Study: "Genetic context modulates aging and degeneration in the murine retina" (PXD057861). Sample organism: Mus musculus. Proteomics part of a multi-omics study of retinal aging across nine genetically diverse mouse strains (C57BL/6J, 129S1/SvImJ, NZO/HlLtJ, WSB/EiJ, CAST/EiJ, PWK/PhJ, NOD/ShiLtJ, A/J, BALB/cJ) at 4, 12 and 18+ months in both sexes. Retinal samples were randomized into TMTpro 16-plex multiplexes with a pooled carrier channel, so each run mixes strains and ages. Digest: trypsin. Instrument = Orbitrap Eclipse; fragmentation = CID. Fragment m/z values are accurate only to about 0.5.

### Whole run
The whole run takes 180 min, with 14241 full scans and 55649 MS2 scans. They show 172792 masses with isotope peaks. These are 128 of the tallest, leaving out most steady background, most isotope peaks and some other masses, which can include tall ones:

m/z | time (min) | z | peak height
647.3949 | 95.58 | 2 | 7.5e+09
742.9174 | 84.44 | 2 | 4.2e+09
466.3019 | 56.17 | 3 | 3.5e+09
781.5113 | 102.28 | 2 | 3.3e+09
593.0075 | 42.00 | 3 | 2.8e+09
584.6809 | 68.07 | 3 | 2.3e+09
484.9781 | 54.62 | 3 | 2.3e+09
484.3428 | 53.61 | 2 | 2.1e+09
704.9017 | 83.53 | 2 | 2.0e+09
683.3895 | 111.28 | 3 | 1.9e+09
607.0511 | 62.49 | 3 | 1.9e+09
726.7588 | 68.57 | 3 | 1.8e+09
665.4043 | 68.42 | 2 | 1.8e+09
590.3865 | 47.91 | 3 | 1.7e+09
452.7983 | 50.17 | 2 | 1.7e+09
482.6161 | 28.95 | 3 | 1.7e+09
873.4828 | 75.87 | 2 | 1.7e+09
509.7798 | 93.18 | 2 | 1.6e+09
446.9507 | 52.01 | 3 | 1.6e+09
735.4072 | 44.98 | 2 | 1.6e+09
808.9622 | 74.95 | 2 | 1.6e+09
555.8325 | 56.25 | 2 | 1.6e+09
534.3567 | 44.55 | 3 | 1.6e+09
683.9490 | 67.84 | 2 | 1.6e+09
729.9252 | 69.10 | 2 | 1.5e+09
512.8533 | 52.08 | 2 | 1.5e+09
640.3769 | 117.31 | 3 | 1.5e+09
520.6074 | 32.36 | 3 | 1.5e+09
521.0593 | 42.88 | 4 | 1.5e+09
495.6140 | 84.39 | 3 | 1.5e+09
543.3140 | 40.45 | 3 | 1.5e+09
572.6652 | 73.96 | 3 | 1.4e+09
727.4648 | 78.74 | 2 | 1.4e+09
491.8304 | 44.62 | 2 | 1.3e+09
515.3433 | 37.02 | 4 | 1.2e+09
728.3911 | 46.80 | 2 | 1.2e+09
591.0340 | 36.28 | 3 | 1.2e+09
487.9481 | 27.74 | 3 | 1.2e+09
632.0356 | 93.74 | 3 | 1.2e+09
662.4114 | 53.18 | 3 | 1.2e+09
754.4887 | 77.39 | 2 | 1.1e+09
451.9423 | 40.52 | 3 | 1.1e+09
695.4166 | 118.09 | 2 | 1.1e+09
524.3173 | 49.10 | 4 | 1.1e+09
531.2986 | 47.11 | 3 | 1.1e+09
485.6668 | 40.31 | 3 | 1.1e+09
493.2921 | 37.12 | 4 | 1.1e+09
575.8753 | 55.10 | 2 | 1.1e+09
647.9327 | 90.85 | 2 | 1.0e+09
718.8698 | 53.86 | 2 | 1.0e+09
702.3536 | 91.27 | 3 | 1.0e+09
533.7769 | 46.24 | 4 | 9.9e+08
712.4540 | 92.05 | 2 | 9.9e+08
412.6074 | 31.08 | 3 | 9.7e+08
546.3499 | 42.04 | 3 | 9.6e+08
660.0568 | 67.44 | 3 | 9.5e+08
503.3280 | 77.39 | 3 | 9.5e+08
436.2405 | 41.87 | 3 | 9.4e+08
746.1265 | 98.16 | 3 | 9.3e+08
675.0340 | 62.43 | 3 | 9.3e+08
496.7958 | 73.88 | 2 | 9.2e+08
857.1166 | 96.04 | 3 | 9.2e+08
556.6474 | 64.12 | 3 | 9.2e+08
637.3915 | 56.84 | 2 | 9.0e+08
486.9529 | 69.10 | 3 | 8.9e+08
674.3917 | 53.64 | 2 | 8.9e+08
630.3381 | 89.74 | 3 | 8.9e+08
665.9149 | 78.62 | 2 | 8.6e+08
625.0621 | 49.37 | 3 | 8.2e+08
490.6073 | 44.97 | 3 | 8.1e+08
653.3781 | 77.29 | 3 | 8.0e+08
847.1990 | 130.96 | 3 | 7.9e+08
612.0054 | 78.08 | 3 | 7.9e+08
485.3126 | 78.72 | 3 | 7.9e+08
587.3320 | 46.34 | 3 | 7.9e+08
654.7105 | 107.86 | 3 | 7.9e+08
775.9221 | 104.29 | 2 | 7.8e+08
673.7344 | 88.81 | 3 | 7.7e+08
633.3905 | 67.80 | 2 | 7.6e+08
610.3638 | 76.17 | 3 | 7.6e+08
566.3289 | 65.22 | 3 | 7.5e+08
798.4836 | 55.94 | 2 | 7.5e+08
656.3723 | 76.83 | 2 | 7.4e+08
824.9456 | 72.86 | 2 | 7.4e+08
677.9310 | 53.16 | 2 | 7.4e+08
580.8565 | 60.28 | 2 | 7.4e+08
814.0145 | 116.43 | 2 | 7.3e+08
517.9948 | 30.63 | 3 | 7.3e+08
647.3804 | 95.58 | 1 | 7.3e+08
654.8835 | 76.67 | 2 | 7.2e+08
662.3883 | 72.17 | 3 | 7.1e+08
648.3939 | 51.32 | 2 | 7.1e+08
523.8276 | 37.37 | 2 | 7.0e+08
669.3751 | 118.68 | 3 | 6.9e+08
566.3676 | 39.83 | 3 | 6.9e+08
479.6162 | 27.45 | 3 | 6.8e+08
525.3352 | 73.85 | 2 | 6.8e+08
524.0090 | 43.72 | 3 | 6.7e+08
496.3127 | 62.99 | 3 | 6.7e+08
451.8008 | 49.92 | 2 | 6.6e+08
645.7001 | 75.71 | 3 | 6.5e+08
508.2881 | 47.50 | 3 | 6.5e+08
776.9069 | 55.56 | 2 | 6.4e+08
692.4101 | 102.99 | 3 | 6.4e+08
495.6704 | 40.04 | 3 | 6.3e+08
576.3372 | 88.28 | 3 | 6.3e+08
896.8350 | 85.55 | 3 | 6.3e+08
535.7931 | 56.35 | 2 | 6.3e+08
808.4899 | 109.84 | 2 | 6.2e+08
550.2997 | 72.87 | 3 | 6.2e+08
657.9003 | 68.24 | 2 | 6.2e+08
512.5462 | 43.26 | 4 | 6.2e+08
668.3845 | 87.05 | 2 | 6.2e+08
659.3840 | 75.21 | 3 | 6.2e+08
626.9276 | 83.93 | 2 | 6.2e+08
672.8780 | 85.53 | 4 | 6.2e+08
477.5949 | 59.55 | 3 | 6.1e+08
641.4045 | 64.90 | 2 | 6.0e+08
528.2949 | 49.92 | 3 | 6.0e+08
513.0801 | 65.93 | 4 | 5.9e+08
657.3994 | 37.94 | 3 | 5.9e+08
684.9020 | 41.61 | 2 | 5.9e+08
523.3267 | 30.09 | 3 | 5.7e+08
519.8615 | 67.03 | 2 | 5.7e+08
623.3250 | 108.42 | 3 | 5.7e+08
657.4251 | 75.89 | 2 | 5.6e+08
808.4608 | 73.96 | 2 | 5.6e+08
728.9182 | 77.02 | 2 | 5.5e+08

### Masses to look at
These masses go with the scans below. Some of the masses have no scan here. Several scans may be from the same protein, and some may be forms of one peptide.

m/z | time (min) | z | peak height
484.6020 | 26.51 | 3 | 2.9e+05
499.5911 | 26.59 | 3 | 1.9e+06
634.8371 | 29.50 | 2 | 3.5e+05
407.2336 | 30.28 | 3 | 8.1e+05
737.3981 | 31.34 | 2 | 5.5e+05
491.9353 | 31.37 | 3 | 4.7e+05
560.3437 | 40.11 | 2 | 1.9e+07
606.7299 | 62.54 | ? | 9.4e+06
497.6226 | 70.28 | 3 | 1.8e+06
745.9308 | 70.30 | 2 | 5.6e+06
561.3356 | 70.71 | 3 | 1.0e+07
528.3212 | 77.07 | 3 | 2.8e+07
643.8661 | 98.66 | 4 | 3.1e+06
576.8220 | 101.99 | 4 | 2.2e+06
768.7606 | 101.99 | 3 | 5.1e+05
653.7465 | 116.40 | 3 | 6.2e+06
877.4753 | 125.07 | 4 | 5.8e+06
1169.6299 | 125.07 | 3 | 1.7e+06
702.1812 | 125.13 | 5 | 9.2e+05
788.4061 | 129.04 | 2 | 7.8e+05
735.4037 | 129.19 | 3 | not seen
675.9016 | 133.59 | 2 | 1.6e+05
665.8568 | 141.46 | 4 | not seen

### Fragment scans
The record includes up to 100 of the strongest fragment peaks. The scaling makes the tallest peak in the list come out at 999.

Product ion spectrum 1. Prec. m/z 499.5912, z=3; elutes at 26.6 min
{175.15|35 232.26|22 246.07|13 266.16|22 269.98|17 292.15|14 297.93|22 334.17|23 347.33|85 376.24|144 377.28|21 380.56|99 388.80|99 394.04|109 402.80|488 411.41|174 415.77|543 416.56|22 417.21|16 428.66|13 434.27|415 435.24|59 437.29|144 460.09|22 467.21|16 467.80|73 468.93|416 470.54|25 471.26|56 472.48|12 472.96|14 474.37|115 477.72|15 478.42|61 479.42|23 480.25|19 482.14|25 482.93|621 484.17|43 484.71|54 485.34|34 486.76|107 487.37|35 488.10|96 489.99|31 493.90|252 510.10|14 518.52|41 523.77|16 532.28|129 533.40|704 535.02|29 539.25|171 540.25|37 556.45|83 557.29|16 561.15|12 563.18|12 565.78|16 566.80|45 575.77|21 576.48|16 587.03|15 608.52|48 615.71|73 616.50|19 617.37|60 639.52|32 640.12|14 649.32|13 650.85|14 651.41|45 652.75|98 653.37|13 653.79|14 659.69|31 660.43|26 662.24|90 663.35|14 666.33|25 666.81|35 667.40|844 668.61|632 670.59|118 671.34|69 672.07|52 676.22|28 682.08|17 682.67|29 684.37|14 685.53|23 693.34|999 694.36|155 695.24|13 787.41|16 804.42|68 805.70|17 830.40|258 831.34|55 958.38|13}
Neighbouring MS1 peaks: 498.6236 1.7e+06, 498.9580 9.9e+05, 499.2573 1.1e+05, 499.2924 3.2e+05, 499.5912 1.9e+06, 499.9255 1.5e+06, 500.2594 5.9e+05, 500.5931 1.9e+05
Explained peaks:
ion	m/z
y(1)	175.15
y(4)	434.27
y(5)	533.40
y(6)	693.34
y(7)	830.40
y(7)(2+)	415.77
b(1)	376.24
b(2)	539.25
b(3)	667.40
b(4)	804.42
b(4)(2+)	402.80
b(5)(2+)	482.93
b(6)(2+)	532.28
b(7)(2+)	575.77
b(9)(2+)	662.24
b(9)-H2O(2+)	652.75
y(6)(2+) or y(3)	347.33
parent-H2O(3+)	493.90
b(1) M+1	377.28
y(4) M+1	435.24
b(2) M+1	540.25
y(6) M+1	694.36
y(7) M+1	831.34
Matches:
- (tmtpro)-AYQHC(cam)VSTAR, 99%
From: MICOS complex subunit Mic25 (Chchd6, Q91VN4)

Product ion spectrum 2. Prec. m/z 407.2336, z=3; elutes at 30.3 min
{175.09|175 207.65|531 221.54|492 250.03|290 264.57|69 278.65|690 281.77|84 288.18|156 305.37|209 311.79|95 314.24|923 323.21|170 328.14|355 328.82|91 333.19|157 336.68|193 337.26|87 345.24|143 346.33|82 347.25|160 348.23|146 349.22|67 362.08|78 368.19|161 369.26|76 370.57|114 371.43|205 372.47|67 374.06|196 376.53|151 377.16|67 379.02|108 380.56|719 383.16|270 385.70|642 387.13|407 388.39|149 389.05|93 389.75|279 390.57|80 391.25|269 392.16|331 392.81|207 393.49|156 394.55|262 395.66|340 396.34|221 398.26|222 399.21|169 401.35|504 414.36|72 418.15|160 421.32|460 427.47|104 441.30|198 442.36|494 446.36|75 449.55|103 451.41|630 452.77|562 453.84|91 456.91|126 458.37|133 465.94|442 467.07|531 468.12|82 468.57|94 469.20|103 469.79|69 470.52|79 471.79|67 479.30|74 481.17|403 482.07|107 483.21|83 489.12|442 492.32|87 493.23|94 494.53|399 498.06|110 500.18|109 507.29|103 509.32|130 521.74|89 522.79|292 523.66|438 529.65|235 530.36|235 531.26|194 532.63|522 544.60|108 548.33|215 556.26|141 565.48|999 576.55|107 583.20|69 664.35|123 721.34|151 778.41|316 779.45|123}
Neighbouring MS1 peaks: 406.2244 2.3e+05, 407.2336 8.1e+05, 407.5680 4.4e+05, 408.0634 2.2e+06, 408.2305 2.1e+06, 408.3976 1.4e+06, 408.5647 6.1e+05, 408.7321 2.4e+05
Explained peaks:
ion	m/z
y(1)	175.09
y(3)	451.41
y(4)	565.48
y(5)	664.35
b(2)	556.26
b(2)(2+)	278.65
b(4)(2+)	385.70
b(6)(2+)	523.66
a(1)	391.25
Matches:
- (tmtpro)-NHVNLYR, 90%
From: Phospholipid-transporting ATPase IA (Atp8a1, P70704)

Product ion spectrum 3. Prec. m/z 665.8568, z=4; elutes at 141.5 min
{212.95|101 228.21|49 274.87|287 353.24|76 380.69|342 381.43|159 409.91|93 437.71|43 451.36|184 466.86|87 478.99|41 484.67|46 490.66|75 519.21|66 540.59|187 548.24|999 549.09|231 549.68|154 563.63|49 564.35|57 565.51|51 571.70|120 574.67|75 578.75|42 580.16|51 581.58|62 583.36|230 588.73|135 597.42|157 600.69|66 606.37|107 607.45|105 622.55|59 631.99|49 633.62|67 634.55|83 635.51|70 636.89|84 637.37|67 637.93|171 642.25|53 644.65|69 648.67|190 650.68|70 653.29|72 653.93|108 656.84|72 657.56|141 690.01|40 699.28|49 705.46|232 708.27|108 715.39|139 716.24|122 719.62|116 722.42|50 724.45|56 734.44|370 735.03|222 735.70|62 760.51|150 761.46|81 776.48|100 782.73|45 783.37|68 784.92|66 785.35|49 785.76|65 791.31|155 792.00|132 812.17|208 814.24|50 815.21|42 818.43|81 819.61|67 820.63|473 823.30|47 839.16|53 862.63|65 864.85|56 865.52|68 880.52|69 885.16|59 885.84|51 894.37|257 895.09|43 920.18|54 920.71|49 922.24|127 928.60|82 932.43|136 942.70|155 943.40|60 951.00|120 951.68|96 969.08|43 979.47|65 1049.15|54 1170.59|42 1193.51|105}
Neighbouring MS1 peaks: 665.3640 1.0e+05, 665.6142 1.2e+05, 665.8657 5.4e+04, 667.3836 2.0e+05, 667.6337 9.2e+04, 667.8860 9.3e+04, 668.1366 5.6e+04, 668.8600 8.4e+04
Explained peaks:
ion	m/z
y(1)	451.36
y(2)	548.24
y(2)(2+)	274.87
y(4)	760.51
y(4)(2+)	380.69
y(10)(2+)	734.44
y(11)(2+)	791.31
y(13)(2+)	922.24
b(3)	606.37
b(4)	705.46
b(5)	818.43
b(6)	932.43
b(10)(2+)	719.62
b(11)(2+)	784.92
b(12)(2+)	820.63
b(14)(2+)	951.00
b(9)-H2O(2+)	636.89
y(2) M+1	549.09
y(4) M+1	761.46
Matches:
- (tmtpro)-DSVVLNFNPFMAFNPDPK(tmtpro), 99%
From: Carnitine O-palmitoyltransferase 2, mitochondrial (Cpt2, P52825)

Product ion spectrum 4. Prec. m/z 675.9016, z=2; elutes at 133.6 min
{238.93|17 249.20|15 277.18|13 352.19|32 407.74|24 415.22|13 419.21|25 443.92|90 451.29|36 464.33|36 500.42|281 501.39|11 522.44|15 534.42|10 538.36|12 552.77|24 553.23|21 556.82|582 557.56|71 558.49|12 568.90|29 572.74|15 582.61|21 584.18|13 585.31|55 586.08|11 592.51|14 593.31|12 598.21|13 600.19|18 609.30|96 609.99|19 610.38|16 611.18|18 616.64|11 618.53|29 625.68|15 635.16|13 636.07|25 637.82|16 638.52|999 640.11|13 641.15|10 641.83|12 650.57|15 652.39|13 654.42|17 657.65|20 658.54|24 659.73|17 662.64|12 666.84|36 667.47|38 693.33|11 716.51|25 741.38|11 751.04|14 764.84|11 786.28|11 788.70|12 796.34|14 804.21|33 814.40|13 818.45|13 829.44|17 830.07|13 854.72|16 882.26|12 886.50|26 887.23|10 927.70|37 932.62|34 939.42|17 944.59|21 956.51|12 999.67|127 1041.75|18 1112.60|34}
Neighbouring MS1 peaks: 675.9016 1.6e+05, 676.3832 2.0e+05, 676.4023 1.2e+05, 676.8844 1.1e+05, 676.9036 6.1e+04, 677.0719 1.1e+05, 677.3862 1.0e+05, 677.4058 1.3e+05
Explained peaks:
ion	m/z
y(3)	352.19
y(9)	932.62
b(1)	419.21
b(4)	716.51
b(6)	886.50
b(7)	999.67
b(8)	1112.60
b(3)-H2O	585.31
parent-H2O(2+)	666.84
Matches:
- (tmtpro)-NPSLLGILYG, 85%
- something unlisted, 15%
From: 1-acyl-sn-glycerol-3-phosphate acyltransferase gamma (Agpat3, Q9D517)

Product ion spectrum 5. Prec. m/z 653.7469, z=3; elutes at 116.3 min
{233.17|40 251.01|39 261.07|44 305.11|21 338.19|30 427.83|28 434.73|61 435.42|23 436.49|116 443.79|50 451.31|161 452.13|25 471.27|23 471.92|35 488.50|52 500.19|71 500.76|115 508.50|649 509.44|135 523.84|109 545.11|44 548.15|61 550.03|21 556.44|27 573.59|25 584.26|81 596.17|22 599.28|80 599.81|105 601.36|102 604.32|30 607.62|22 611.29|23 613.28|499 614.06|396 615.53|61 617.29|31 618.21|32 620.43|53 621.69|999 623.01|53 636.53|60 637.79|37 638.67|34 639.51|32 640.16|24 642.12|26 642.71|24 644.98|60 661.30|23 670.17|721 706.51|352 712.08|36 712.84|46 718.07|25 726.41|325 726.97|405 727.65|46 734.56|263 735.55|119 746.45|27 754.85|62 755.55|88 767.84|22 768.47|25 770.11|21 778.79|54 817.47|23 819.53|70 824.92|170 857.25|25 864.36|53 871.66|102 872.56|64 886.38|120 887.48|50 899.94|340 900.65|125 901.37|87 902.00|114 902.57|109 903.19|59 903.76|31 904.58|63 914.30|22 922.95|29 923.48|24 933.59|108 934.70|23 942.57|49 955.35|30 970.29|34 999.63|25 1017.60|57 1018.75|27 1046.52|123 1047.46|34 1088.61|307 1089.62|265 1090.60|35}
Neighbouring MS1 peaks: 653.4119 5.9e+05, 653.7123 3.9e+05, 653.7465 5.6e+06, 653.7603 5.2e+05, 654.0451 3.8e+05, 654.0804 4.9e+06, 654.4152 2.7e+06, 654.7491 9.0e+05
Explained peaks:
ion	m/z
y(1)	451.31
y(2)	508.50
y(3)	621.69
y(4)	734.56
y(5)	871.66
y(5)(2+)	436.49
y(6)	942.57
b(3)	617.29
b(5)	817.47
b(6)	904.58
b(7)	1017.60
b(8)	1088.61
b(9)(2+)	613.28
b(10)(2+)	670.17
b(11)(2+)	726.41
b(3)-H2O	599.28
y(1) M+1	452.13
y(4) M+1	735.55
y(5) M+1	872.56
b(7) M+1	1018.75
b(8) M+1	1089.62
Matches:
- (tmtpro)-VVNLSSIAHLIGK(tmtpro), 99%
From: Retinol dehydrogenase 12 (Rdh12, Q8BYK4)

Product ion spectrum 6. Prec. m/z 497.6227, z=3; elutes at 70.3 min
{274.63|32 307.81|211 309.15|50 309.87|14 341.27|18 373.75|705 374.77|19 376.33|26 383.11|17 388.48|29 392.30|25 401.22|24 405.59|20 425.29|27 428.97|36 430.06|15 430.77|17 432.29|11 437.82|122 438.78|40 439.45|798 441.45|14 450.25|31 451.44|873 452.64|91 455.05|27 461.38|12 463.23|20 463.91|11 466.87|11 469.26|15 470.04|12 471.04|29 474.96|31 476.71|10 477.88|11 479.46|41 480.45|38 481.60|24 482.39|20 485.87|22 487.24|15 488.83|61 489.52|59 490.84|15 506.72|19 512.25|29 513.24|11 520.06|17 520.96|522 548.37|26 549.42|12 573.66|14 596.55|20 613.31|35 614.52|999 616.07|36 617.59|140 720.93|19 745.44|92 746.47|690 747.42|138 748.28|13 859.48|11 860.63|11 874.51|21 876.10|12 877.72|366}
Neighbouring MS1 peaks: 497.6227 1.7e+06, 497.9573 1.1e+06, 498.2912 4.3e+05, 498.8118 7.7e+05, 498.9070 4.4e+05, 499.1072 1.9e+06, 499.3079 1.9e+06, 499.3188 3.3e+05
Explained peaks:
ion	m/z
y(1)	451.44
y(2)	614.52
y(2)(2+)	307.81
y(3)	745.44
y(4)	874.51
y(4)(2+)	437.82
b(1)	376.33
b(2)	489.52
b(3)	617.59
b(4)	746.47
b(4)(2+)	373.75
b(5)	877.72
b(5)(2+)	439.45
b(6)(2+)	520.96
y(2)-H2O	596.55
b(4) M+1	747.42
Matches:
- (tmtpro)-ALQEMYK(tmtpro), 99%
From: 1-acyl-sn-glycerol-3-phosphate acyltransferase gamma (Agpat3, Q9D517)

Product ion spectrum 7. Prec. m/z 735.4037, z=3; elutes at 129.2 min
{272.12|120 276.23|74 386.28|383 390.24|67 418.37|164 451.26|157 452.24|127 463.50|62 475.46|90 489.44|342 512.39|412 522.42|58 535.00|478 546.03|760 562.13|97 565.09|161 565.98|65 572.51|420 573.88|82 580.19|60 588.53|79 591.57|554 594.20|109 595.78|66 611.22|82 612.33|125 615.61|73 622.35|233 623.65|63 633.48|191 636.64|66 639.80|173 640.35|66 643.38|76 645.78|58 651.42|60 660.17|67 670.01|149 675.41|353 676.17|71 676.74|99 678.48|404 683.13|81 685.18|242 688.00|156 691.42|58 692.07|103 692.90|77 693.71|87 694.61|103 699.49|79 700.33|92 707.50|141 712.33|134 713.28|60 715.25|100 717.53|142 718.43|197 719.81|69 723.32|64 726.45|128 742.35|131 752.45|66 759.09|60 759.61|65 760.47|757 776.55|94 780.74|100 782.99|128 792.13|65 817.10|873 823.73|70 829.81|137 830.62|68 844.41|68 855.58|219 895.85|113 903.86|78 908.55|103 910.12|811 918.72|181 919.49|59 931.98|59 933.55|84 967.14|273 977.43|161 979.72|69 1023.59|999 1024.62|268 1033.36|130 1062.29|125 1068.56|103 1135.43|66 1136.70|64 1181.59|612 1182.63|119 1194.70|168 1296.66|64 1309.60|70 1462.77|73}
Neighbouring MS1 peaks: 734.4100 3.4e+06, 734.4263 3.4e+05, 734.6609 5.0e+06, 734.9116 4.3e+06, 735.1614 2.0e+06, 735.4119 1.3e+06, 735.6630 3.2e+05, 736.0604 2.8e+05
Explained peaks:
ion	m/z
y(2)	272.12
y(3)	386.28
y(4)	572.51
y(5)	685.18
y(6)	742.35
y(7)	855.58
y(9)	1023.59
y(9)(2+)	512.39
y(10)	1136.70
y(11)	1296.66
y(14)(2+)	829.81
b(2)	475.46
b(4)	633.48
b(6)	908.55
b(7)	1068.56
b(7)(2+)	535.00
b(8)	1181.59
b(8)(2+)	591.57
b(9)(2+)	639.80
b(10)(2+)	675.41
b(11)	1462.77
b(12)(2+)	760.47
b(13)(2+)	817.10
b(14)(2+)	910.12
b(15)(2+)	967.14
y(9) M+1	1024.62
b(8) M+1	1182.63
Matches:
- (tmtpro)-GIASFQC(cam)LPALGLWNPR, 99%
From: Adhesion G protein-coupled receptor L1 (Adgrl1, Q80TR1)

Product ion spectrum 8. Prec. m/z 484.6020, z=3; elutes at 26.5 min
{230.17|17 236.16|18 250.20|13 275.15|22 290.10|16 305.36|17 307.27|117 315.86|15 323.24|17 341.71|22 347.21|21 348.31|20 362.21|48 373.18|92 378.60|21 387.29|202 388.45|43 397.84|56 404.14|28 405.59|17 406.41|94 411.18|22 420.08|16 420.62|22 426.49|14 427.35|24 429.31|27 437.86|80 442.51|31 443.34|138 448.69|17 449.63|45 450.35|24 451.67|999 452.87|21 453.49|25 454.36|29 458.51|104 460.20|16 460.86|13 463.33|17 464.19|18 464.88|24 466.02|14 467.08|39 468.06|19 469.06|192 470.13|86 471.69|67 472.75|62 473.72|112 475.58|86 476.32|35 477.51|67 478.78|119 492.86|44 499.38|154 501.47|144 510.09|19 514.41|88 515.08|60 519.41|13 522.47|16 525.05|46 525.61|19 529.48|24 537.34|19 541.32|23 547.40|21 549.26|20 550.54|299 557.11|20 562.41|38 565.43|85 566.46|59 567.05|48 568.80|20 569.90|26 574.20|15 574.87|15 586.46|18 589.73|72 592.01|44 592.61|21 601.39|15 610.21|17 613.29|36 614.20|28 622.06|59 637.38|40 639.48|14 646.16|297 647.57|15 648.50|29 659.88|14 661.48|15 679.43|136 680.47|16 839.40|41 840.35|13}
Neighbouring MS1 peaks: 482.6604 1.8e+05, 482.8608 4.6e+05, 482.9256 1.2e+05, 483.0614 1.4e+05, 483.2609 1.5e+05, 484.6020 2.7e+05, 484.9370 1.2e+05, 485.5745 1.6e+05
Explained peaks:
ion	m/z
y(2)	550.54
y(3)	679.43
b(1)	362.21
b(2)	499.38
b(3)	613.29
b(3)(2+)	307.27
b(4)(2+)	387.29
b(6)(2+)	501.47
b(5)(2+) or y(1)	451.67
parent-H2O(3+)	478.78
y(3) M+1	680.47
Matches:
- (tmtpro)-GHNC(cam)EVK(tmtpro), 95%
From: Heterogeneous nuclear ribonucleoprotein A3 (Hnrnpa3, Q8BG05)

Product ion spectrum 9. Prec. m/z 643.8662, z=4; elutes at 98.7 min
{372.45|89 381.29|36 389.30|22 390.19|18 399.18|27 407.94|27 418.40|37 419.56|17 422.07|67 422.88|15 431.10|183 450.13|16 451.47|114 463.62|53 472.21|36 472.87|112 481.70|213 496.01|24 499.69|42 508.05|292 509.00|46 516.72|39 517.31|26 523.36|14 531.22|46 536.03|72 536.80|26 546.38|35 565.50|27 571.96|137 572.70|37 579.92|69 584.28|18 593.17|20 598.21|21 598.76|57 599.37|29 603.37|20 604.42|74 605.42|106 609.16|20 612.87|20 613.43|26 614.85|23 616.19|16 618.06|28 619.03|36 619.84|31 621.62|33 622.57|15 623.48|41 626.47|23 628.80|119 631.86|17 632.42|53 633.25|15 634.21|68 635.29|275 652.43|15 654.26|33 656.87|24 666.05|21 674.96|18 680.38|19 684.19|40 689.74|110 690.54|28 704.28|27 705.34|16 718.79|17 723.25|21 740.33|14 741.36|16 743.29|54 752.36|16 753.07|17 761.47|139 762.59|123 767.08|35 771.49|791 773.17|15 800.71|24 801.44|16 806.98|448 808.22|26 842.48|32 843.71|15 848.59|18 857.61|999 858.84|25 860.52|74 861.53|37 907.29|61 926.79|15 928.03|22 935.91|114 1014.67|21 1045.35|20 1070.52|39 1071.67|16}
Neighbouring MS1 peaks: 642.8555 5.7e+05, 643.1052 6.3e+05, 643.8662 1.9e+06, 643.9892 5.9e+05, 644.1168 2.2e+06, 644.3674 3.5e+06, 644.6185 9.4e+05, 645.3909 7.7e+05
Explained peaks:
ion	m/z
y(3)	389.30
y(5)	605.42
y(13)(2+)	689.74
y(16)(3+)	571.96
b(1)	418.40
b(2)	546.38
b(5)	761.47
b(6)	860.52
b(6) M+1	861.53
Matches:
- (tmtpro)-LQGTGVTAYAVHPGVVLSEITR, 99%
From: Retinol dehydrogenase 12 (Rdh12, Q8BYK4)

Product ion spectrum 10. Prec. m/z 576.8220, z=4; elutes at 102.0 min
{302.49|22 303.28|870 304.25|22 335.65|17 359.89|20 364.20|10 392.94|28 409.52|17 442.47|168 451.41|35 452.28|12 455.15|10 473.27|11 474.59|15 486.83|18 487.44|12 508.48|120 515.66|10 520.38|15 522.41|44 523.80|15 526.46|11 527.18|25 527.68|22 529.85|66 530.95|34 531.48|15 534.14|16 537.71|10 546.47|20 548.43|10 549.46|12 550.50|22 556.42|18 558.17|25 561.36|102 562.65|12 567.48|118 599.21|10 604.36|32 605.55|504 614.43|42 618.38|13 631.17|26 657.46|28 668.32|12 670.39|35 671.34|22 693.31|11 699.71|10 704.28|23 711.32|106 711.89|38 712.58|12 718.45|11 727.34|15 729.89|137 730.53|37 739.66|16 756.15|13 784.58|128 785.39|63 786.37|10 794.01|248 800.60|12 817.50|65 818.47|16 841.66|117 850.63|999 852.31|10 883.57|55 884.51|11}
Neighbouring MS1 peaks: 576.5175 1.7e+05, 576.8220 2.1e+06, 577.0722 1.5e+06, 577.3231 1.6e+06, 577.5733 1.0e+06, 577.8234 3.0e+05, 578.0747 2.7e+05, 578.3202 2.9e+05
Explained peaks:
ion	m/z
y(1)	451.41
y(2)	508.48
y(3)	605.55
y(3)(2+)	303.28
y(4)(2+)	359.89
y(10)(2+)	711.32
b(5)	784.58
b(6)	883.57
b(6)(2+)	442.47
b(11)(2+)	729.89
b(12)(2+)	794.01
b(13)(2+)	850.63
b(9)-H2O(2+)	614.43
b(13)-H2O(2+)	841.66
y(1) M+1	452.28
b(5) M+1	785.39
b(6) M+1	884.51
Matches:
- (tmtpro)-FFAGGVC(cam)TTNVQIPGK(tmtpro), 99%
From: Retinol dehydrogenase 12 (Rdh12, Q8BYK4)

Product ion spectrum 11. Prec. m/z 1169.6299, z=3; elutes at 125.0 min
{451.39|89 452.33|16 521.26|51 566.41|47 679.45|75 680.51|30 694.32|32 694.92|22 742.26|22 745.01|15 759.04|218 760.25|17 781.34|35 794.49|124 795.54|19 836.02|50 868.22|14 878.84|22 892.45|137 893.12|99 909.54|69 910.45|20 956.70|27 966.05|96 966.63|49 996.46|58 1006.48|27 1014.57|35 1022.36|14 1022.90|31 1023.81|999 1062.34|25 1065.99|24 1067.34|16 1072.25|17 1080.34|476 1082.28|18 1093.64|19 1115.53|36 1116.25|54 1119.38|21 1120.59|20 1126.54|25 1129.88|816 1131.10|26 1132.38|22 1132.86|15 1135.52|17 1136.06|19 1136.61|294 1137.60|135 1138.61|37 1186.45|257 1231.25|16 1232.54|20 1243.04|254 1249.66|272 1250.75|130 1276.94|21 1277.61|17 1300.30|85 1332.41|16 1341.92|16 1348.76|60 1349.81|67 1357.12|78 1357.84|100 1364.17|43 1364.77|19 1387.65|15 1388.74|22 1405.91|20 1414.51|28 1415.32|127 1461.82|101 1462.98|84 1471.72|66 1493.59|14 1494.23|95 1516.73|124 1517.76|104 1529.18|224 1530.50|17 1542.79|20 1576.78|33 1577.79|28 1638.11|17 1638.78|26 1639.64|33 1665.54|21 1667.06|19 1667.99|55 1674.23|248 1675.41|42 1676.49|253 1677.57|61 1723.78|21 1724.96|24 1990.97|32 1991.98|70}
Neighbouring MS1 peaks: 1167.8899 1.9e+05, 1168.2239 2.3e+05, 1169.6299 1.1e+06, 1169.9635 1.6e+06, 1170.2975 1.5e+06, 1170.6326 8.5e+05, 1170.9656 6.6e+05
Explained peaks:
ion	m/z
y(1)	451.39
y(2)	566.41
y(3)	679.45
y(4)	794.49
y(5)	909.54
y(7)	1136.61
y(8)	1249.66
y(9)	1348.76
y(10)	1461.82
y(11)	1576.78
y(15)	1990.97
y(17)(2+)	1276.94
y(21)(2+)	1494.23
b(2)	521.26
b(4)	781.34
b(8)	1516.73
b(8)(2+)	759.04
b(10)(2+)	836.02
b(12)(2+)	966.05
b(13)(2+)	1023.81
b(14)(2+)	1080.34
b(15)(2+)	1129.88
b(16)(2+)	1186.45
b(17)(2+)	1243.04
b(19)(2+)	1357.12
b(22)(2+)	1529.18
y(6)-NH3	1006.48
b(13)-H2O(2+)	1014.57
b(11)(2+) or y(5)-NH3	892.45
y(1) M+1	452.33
y(3) M+1	680.51
y(4) M+1	795.54
y(5) M+1	910.45
y(7) M+1	1137.60
y(8) M+1	1250.75
y(10) M+1	1462.98
b(8) M+1	1517.76
y(11) M+1	1577.79
Matches:
- (tmtpro)-TDMESSK(tmtpro)EPGLFDLVIINDDLDK(tmtpro), 99%
From: Guanylate kinase (Guk1, Q64520)

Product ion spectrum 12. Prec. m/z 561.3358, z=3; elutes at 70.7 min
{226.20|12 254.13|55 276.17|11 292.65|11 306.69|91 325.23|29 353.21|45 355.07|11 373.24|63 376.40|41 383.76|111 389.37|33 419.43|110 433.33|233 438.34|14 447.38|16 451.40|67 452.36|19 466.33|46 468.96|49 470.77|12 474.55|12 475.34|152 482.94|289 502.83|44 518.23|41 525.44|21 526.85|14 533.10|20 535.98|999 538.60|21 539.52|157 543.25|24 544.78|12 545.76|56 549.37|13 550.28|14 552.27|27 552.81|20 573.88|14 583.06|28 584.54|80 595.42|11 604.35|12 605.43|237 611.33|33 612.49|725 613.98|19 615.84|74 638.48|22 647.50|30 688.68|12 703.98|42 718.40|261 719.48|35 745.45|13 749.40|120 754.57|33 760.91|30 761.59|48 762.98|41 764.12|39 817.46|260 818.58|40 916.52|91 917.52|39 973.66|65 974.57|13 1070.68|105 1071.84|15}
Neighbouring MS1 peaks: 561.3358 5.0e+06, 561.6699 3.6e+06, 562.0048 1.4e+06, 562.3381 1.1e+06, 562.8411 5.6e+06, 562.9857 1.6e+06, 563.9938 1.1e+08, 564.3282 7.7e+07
Explained peaks:
ion	m/z
y(3)	389.37
y(4)	518.23
y(5)	605.43
y(6)	718.40
y(7)	817.46
y(8)	916.52
y(9)	973.66
y(10)	1070.68
y(10)(2+)	535.98
b(1)	376.40
b(2)	475.34
b(3)	612.49
b(3)(2+)	306.69
b(5)(2+)	383.76
b(6)(2+)	433.33
b(7)(2+)	482.94
b(8)(2+)	539.52
b(9)(2+)	583.06
b(10)(2+)	647.50
b(11)(2+)	703.98
b(12)(2+)	754.57
a(3)	584.54
y(6) M+1	719.48
y(7) M+1	818.58
y(8) M+1	917.52
y(9) M+1	974.57
y(10) M+1	1071.84
Matches:
- (tmtpro)-AVHPGVVLSEITR, 99%
From: Retinol dehydrogenase 12 (Rdh12, Q8BYK4)

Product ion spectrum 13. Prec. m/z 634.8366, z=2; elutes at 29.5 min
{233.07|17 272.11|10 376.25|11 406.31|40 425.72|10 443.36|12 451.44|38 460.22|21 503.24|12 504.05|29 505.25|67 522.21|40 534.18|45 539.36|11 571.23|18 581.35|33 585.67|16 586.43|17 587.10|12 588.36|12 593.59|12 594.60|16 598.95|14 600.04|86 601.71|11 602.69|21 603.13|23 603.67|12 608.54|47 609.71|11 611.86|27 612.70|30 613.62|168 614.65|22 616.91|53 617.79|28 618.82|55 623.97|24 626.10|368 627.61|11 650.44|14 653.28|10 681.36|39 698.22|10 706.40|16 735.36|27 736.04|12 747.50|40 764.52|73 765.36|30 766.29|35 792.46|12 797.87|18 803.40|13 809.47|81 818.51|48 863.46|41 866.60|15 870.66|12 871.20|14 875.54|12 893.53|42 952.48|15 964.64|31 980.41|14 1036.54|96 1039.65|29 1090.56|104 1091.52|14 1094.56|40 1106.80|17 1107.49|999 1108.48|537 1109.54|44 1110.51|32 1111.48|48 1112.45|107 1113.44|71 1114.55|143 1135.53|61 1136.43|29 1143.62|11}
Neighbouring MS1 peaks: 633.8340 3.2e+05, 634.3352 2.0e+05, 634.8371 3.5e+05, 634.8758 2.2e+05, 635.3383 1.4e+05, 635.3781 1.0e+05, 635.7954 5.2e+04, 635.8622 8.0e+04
Explained peaks:
ion	m/z
y(4)	460.22
y(6)	735.36
y(7)	863.46
b(1)	406.31
b(2)	534.18
b(3)	681.36
b(4)	809.47
b(7)	1094.56
parent-H2O(2+)	626.10
Matches:
- (tmtpro)-TQFQGNNR, 90%
From: Odorant-binding protein 1a (Obp1a, Q9D3H2)

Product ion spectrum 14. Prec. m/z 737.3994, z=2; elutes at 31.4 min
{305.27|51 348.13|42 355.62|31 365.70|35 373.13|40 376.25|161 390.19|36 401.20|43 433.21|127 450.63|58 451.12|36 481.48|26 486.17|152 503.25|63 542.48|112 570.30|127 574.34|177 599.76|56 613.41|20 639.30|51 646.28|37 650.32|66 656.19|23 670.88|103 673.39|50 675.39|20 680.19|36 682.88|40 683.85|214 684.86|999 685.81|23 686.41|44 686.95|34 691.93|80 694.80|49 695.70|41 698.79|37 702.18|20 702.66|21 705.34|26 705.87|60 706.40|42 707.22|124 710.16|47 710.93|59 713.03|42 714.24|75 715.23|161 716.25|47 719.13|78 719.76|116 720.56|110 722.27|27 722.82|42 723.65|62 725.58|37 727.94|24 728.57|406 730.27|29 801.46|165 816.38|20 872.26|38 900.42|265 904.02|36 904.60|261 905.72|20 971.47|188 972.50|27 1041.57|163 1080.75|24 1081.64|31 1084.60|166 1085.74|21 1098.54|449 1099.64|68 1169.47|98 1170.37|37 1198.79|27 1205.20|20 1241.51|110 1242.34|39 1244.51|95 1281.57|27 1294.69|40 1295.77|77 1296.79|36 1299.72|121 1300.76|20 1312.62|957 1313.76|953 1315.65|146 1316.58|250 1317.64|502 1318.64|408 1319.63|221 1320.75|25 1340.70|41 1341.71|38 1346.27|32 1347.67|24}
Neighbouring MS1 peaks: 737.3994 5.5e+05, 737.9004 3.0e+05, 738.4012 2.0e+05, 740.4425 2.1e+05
Explained peaks:
ion	m/z
y(3)	390.19
y(4)	503.25
y(5)	574.34
y(6)	673.39
y(8)	904.60
y(9)	1041.57
y(10)	1098.54
b(1)	376.25
b(2)	433.21
b(3)	570.30
b(4)	730.27
b(5)	801.46
b(6)	900.42
b(7)	971.47
b(8)	1084.60
b(10)	1299.72
b(10)-H2O	1281.57
a(3)	542.48
parent-H2O(2+)	728.57
y(8) M+1	905.72
b(7) M+1	972.50
b(8) M+1	1085.74
y(10) M+1	1099.64
b(10) M+1	1300.76
Matches:
- (tmtpro)-AGHC(cam)AVAINTR, 99%
From: Host cell factor 1 (Hcfc1, Q61191)

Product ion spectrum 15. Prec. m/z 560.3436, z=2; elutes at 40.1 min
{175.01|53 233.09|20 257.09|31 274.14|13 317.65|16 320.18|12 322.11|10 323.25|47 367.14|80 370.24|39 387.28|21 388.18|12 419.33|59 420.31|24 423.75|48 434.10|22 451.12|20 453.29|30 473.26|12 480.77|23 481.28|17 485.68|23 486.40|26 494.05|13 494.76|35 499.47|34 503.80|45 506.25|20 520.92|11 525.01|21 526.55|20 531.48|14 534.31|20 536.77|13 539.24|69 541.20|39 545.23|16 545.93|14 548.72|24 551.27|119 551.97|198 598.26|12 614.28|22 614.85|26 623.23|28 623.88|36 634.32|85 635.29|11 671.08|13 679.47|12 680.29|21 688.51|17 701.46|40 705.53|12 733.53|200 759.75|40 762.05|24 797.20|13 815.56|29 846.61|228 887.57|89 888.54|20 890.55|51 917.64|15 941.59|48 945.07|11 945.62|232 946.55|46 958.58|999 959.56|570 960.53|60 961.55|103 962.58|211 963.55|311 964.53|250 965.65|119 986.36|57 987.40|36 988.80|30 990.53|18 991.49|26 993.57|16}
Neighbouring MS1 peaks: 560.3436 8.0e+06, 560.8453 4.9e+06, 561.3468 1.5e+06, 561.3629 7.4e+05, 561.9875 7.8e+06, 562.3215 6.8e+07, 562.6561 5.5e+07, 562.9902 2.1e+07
Explained peaks:
ion	m/z
y(1)	175.01
y(3)	387.28
y(4)	486.40
y(6)	701.46
b(1)	419.33
b(3)	634.32
b(4)	733.53
b(5)	846.61
b(6)	945.62
y(3)-NH3	370.24
parent-H2O(2+)	551.27
b(3) M+1	635.29
b(6) M+1	946.55
Matches:
- (tmtpro)-NSQVLVR, 99%
From: Retinol dehydrogenase 12 (Rdh12, Q8BYK4)

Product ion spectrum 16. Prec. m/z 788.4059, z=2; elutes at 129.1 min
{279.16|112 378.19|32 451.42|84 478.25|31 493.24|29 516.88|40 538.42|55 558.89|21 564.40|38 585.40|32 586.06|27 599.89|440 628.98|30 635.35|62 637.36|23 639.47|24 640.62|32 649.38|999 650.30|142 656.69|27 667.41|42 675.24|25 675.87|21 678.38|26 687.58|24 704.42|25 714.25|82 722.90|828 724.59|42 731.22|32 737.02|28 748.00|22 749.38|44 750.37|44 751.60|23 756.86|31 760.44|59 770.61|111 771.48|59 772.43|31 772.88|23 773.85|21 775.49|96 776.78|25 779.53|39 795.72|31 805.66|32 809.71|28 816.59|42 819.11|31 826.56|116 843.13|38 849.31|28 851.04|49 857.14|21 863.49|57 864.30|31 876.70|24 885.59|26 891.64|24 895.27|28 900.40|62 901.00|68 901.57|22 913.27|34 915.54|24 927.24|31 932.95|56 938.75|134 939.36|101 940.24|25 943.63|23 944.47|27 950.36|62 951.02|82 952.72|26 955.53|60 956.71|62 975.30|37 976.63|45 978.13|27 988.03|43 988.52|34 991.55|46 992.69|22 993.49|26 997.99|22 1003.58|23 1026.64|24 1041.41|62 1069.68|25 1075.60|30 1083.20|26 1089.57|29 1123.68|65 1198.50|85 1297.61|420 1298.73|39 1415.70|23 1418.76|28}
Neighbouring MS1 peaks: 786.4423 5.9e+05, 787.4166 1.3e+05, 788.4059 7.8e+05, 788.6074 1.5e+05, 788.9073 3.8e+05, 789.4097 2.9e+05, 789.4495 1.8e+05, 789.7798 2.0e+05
Explained peaks:
ion	m/z
y(2)	279.16
y(3)	378.19
y(6)	750.37
y(7)	863.49
b(2)	493.24
b(5)	826.56
b(6)	955.53
b(8)	1198.50
b(9)	1297.61
y(7) M+1	864.30
b(9) M+1	1298.73
Matches:
- (tmtpro)-GMYGIENEVFL, 90%
From: L-lactate dehydrogenase B chain (Ldhb, P16125)

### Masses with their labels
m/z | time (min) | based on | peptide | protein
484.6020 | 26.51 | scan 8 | (tmtpro)-GHNC(cam)EVK(tmtpro) | Hnrnpa3
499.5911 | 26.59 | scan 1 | (tmtpro)-AYQHC(cam)VSTAR | Chchd6
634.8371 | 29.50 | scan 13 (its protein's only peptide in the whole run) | (tmtpro)-TQFQGNNR | Obp1a (rests on one peptide)
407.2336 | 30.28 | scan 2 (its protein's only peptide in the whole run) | (tmtpro)-NHVNLYR | Atp8a1 (rests on one peptide)
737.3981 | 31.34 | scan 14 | (tmtpro)-AGHC(cam)AVAINTR | Hcfc1
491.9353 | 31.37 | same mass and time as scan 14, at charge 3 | (tmtpro)-AGHC(cam)AVAINTR | Hcfc1
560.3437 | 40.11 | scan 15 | (tmtpro)-NSQVLVR | Rdh12
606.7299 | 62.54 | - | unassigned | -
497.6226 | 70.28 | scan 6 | (tmtpro)-ALQEMYK(tmtpro) | Agpat3
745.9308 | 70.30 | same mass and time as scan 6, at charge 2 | (tmtpro)-ALQEMYK(tmtpro) | Agpat3
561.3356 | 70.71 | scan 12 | (tmtpro)-AVHPGVVLSEITR | Rdh12
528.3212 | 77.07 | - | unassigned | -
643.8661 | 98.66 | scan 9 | (tmtpro)-LQGTGVTAYAVHPGVVLSEITR | Rdh12
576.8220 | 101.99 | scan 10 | (tmtpro)-FFAGGVC(cam)TTNVQIPGK(tmtpro) | Rdh12
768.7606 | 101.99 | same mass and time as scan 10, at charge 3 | (tmtpro)-FFAGGVC(cam)TTNVQIPGK(tmtpro) | Rdh12
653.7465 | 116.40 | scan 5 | (tmtpro)-VVNLSSIAHLIGK(tmtpro) | Rdh12
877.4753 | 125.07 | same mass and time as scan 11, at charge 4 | (tmtpro)-TDMESSK(tmtpro)EPGLFDLVIINDDLDK(tmtpro) | Guk1
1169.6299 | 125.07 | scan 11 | (tmtpro)-TDMESSK(tmtpro)EPGLFDLVIINDDLDK(tmtpro) | Guk1
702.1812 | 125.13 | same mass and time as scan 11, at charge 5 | (tmtpro)-TDMESSK(tmtpro)EPGLFDLVIINDDLDK(tmtpro) | Guk1
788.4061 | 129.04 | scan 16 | (tmtpro)-GMYGIENEVFL | Ldhb
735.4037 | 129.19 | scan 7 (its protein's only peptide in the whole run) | (tmtpro)-GIASFQC(cam)LPALGLWNPR | Adgrl1 (rests on one peptide)
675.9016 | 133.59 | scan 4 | (tmtpro)-NPSLLGILYG | Agpat3
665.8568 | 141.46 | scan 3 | (tmtpro)-DSVVLNFNPFMAFNPDPK(tmtpro) | Cpt2

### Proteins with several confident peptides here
- Scans 4 and 6: 2 peptides of 1-acyl-sn-glycerol-3-phosphate acyltransferase gamma (Agpat3, Q9D517). These scans cover residues 237-246 and 283-289 of its 376 residues.
- Scans 5, 9, 10, 12 and 15: 5 peptides of Retinol dehydrogenase 12 (Rdh12, Q8BYK4). These scans cover residues 25-40, 89-95, 170-182 and 218-239 of its 316 residues.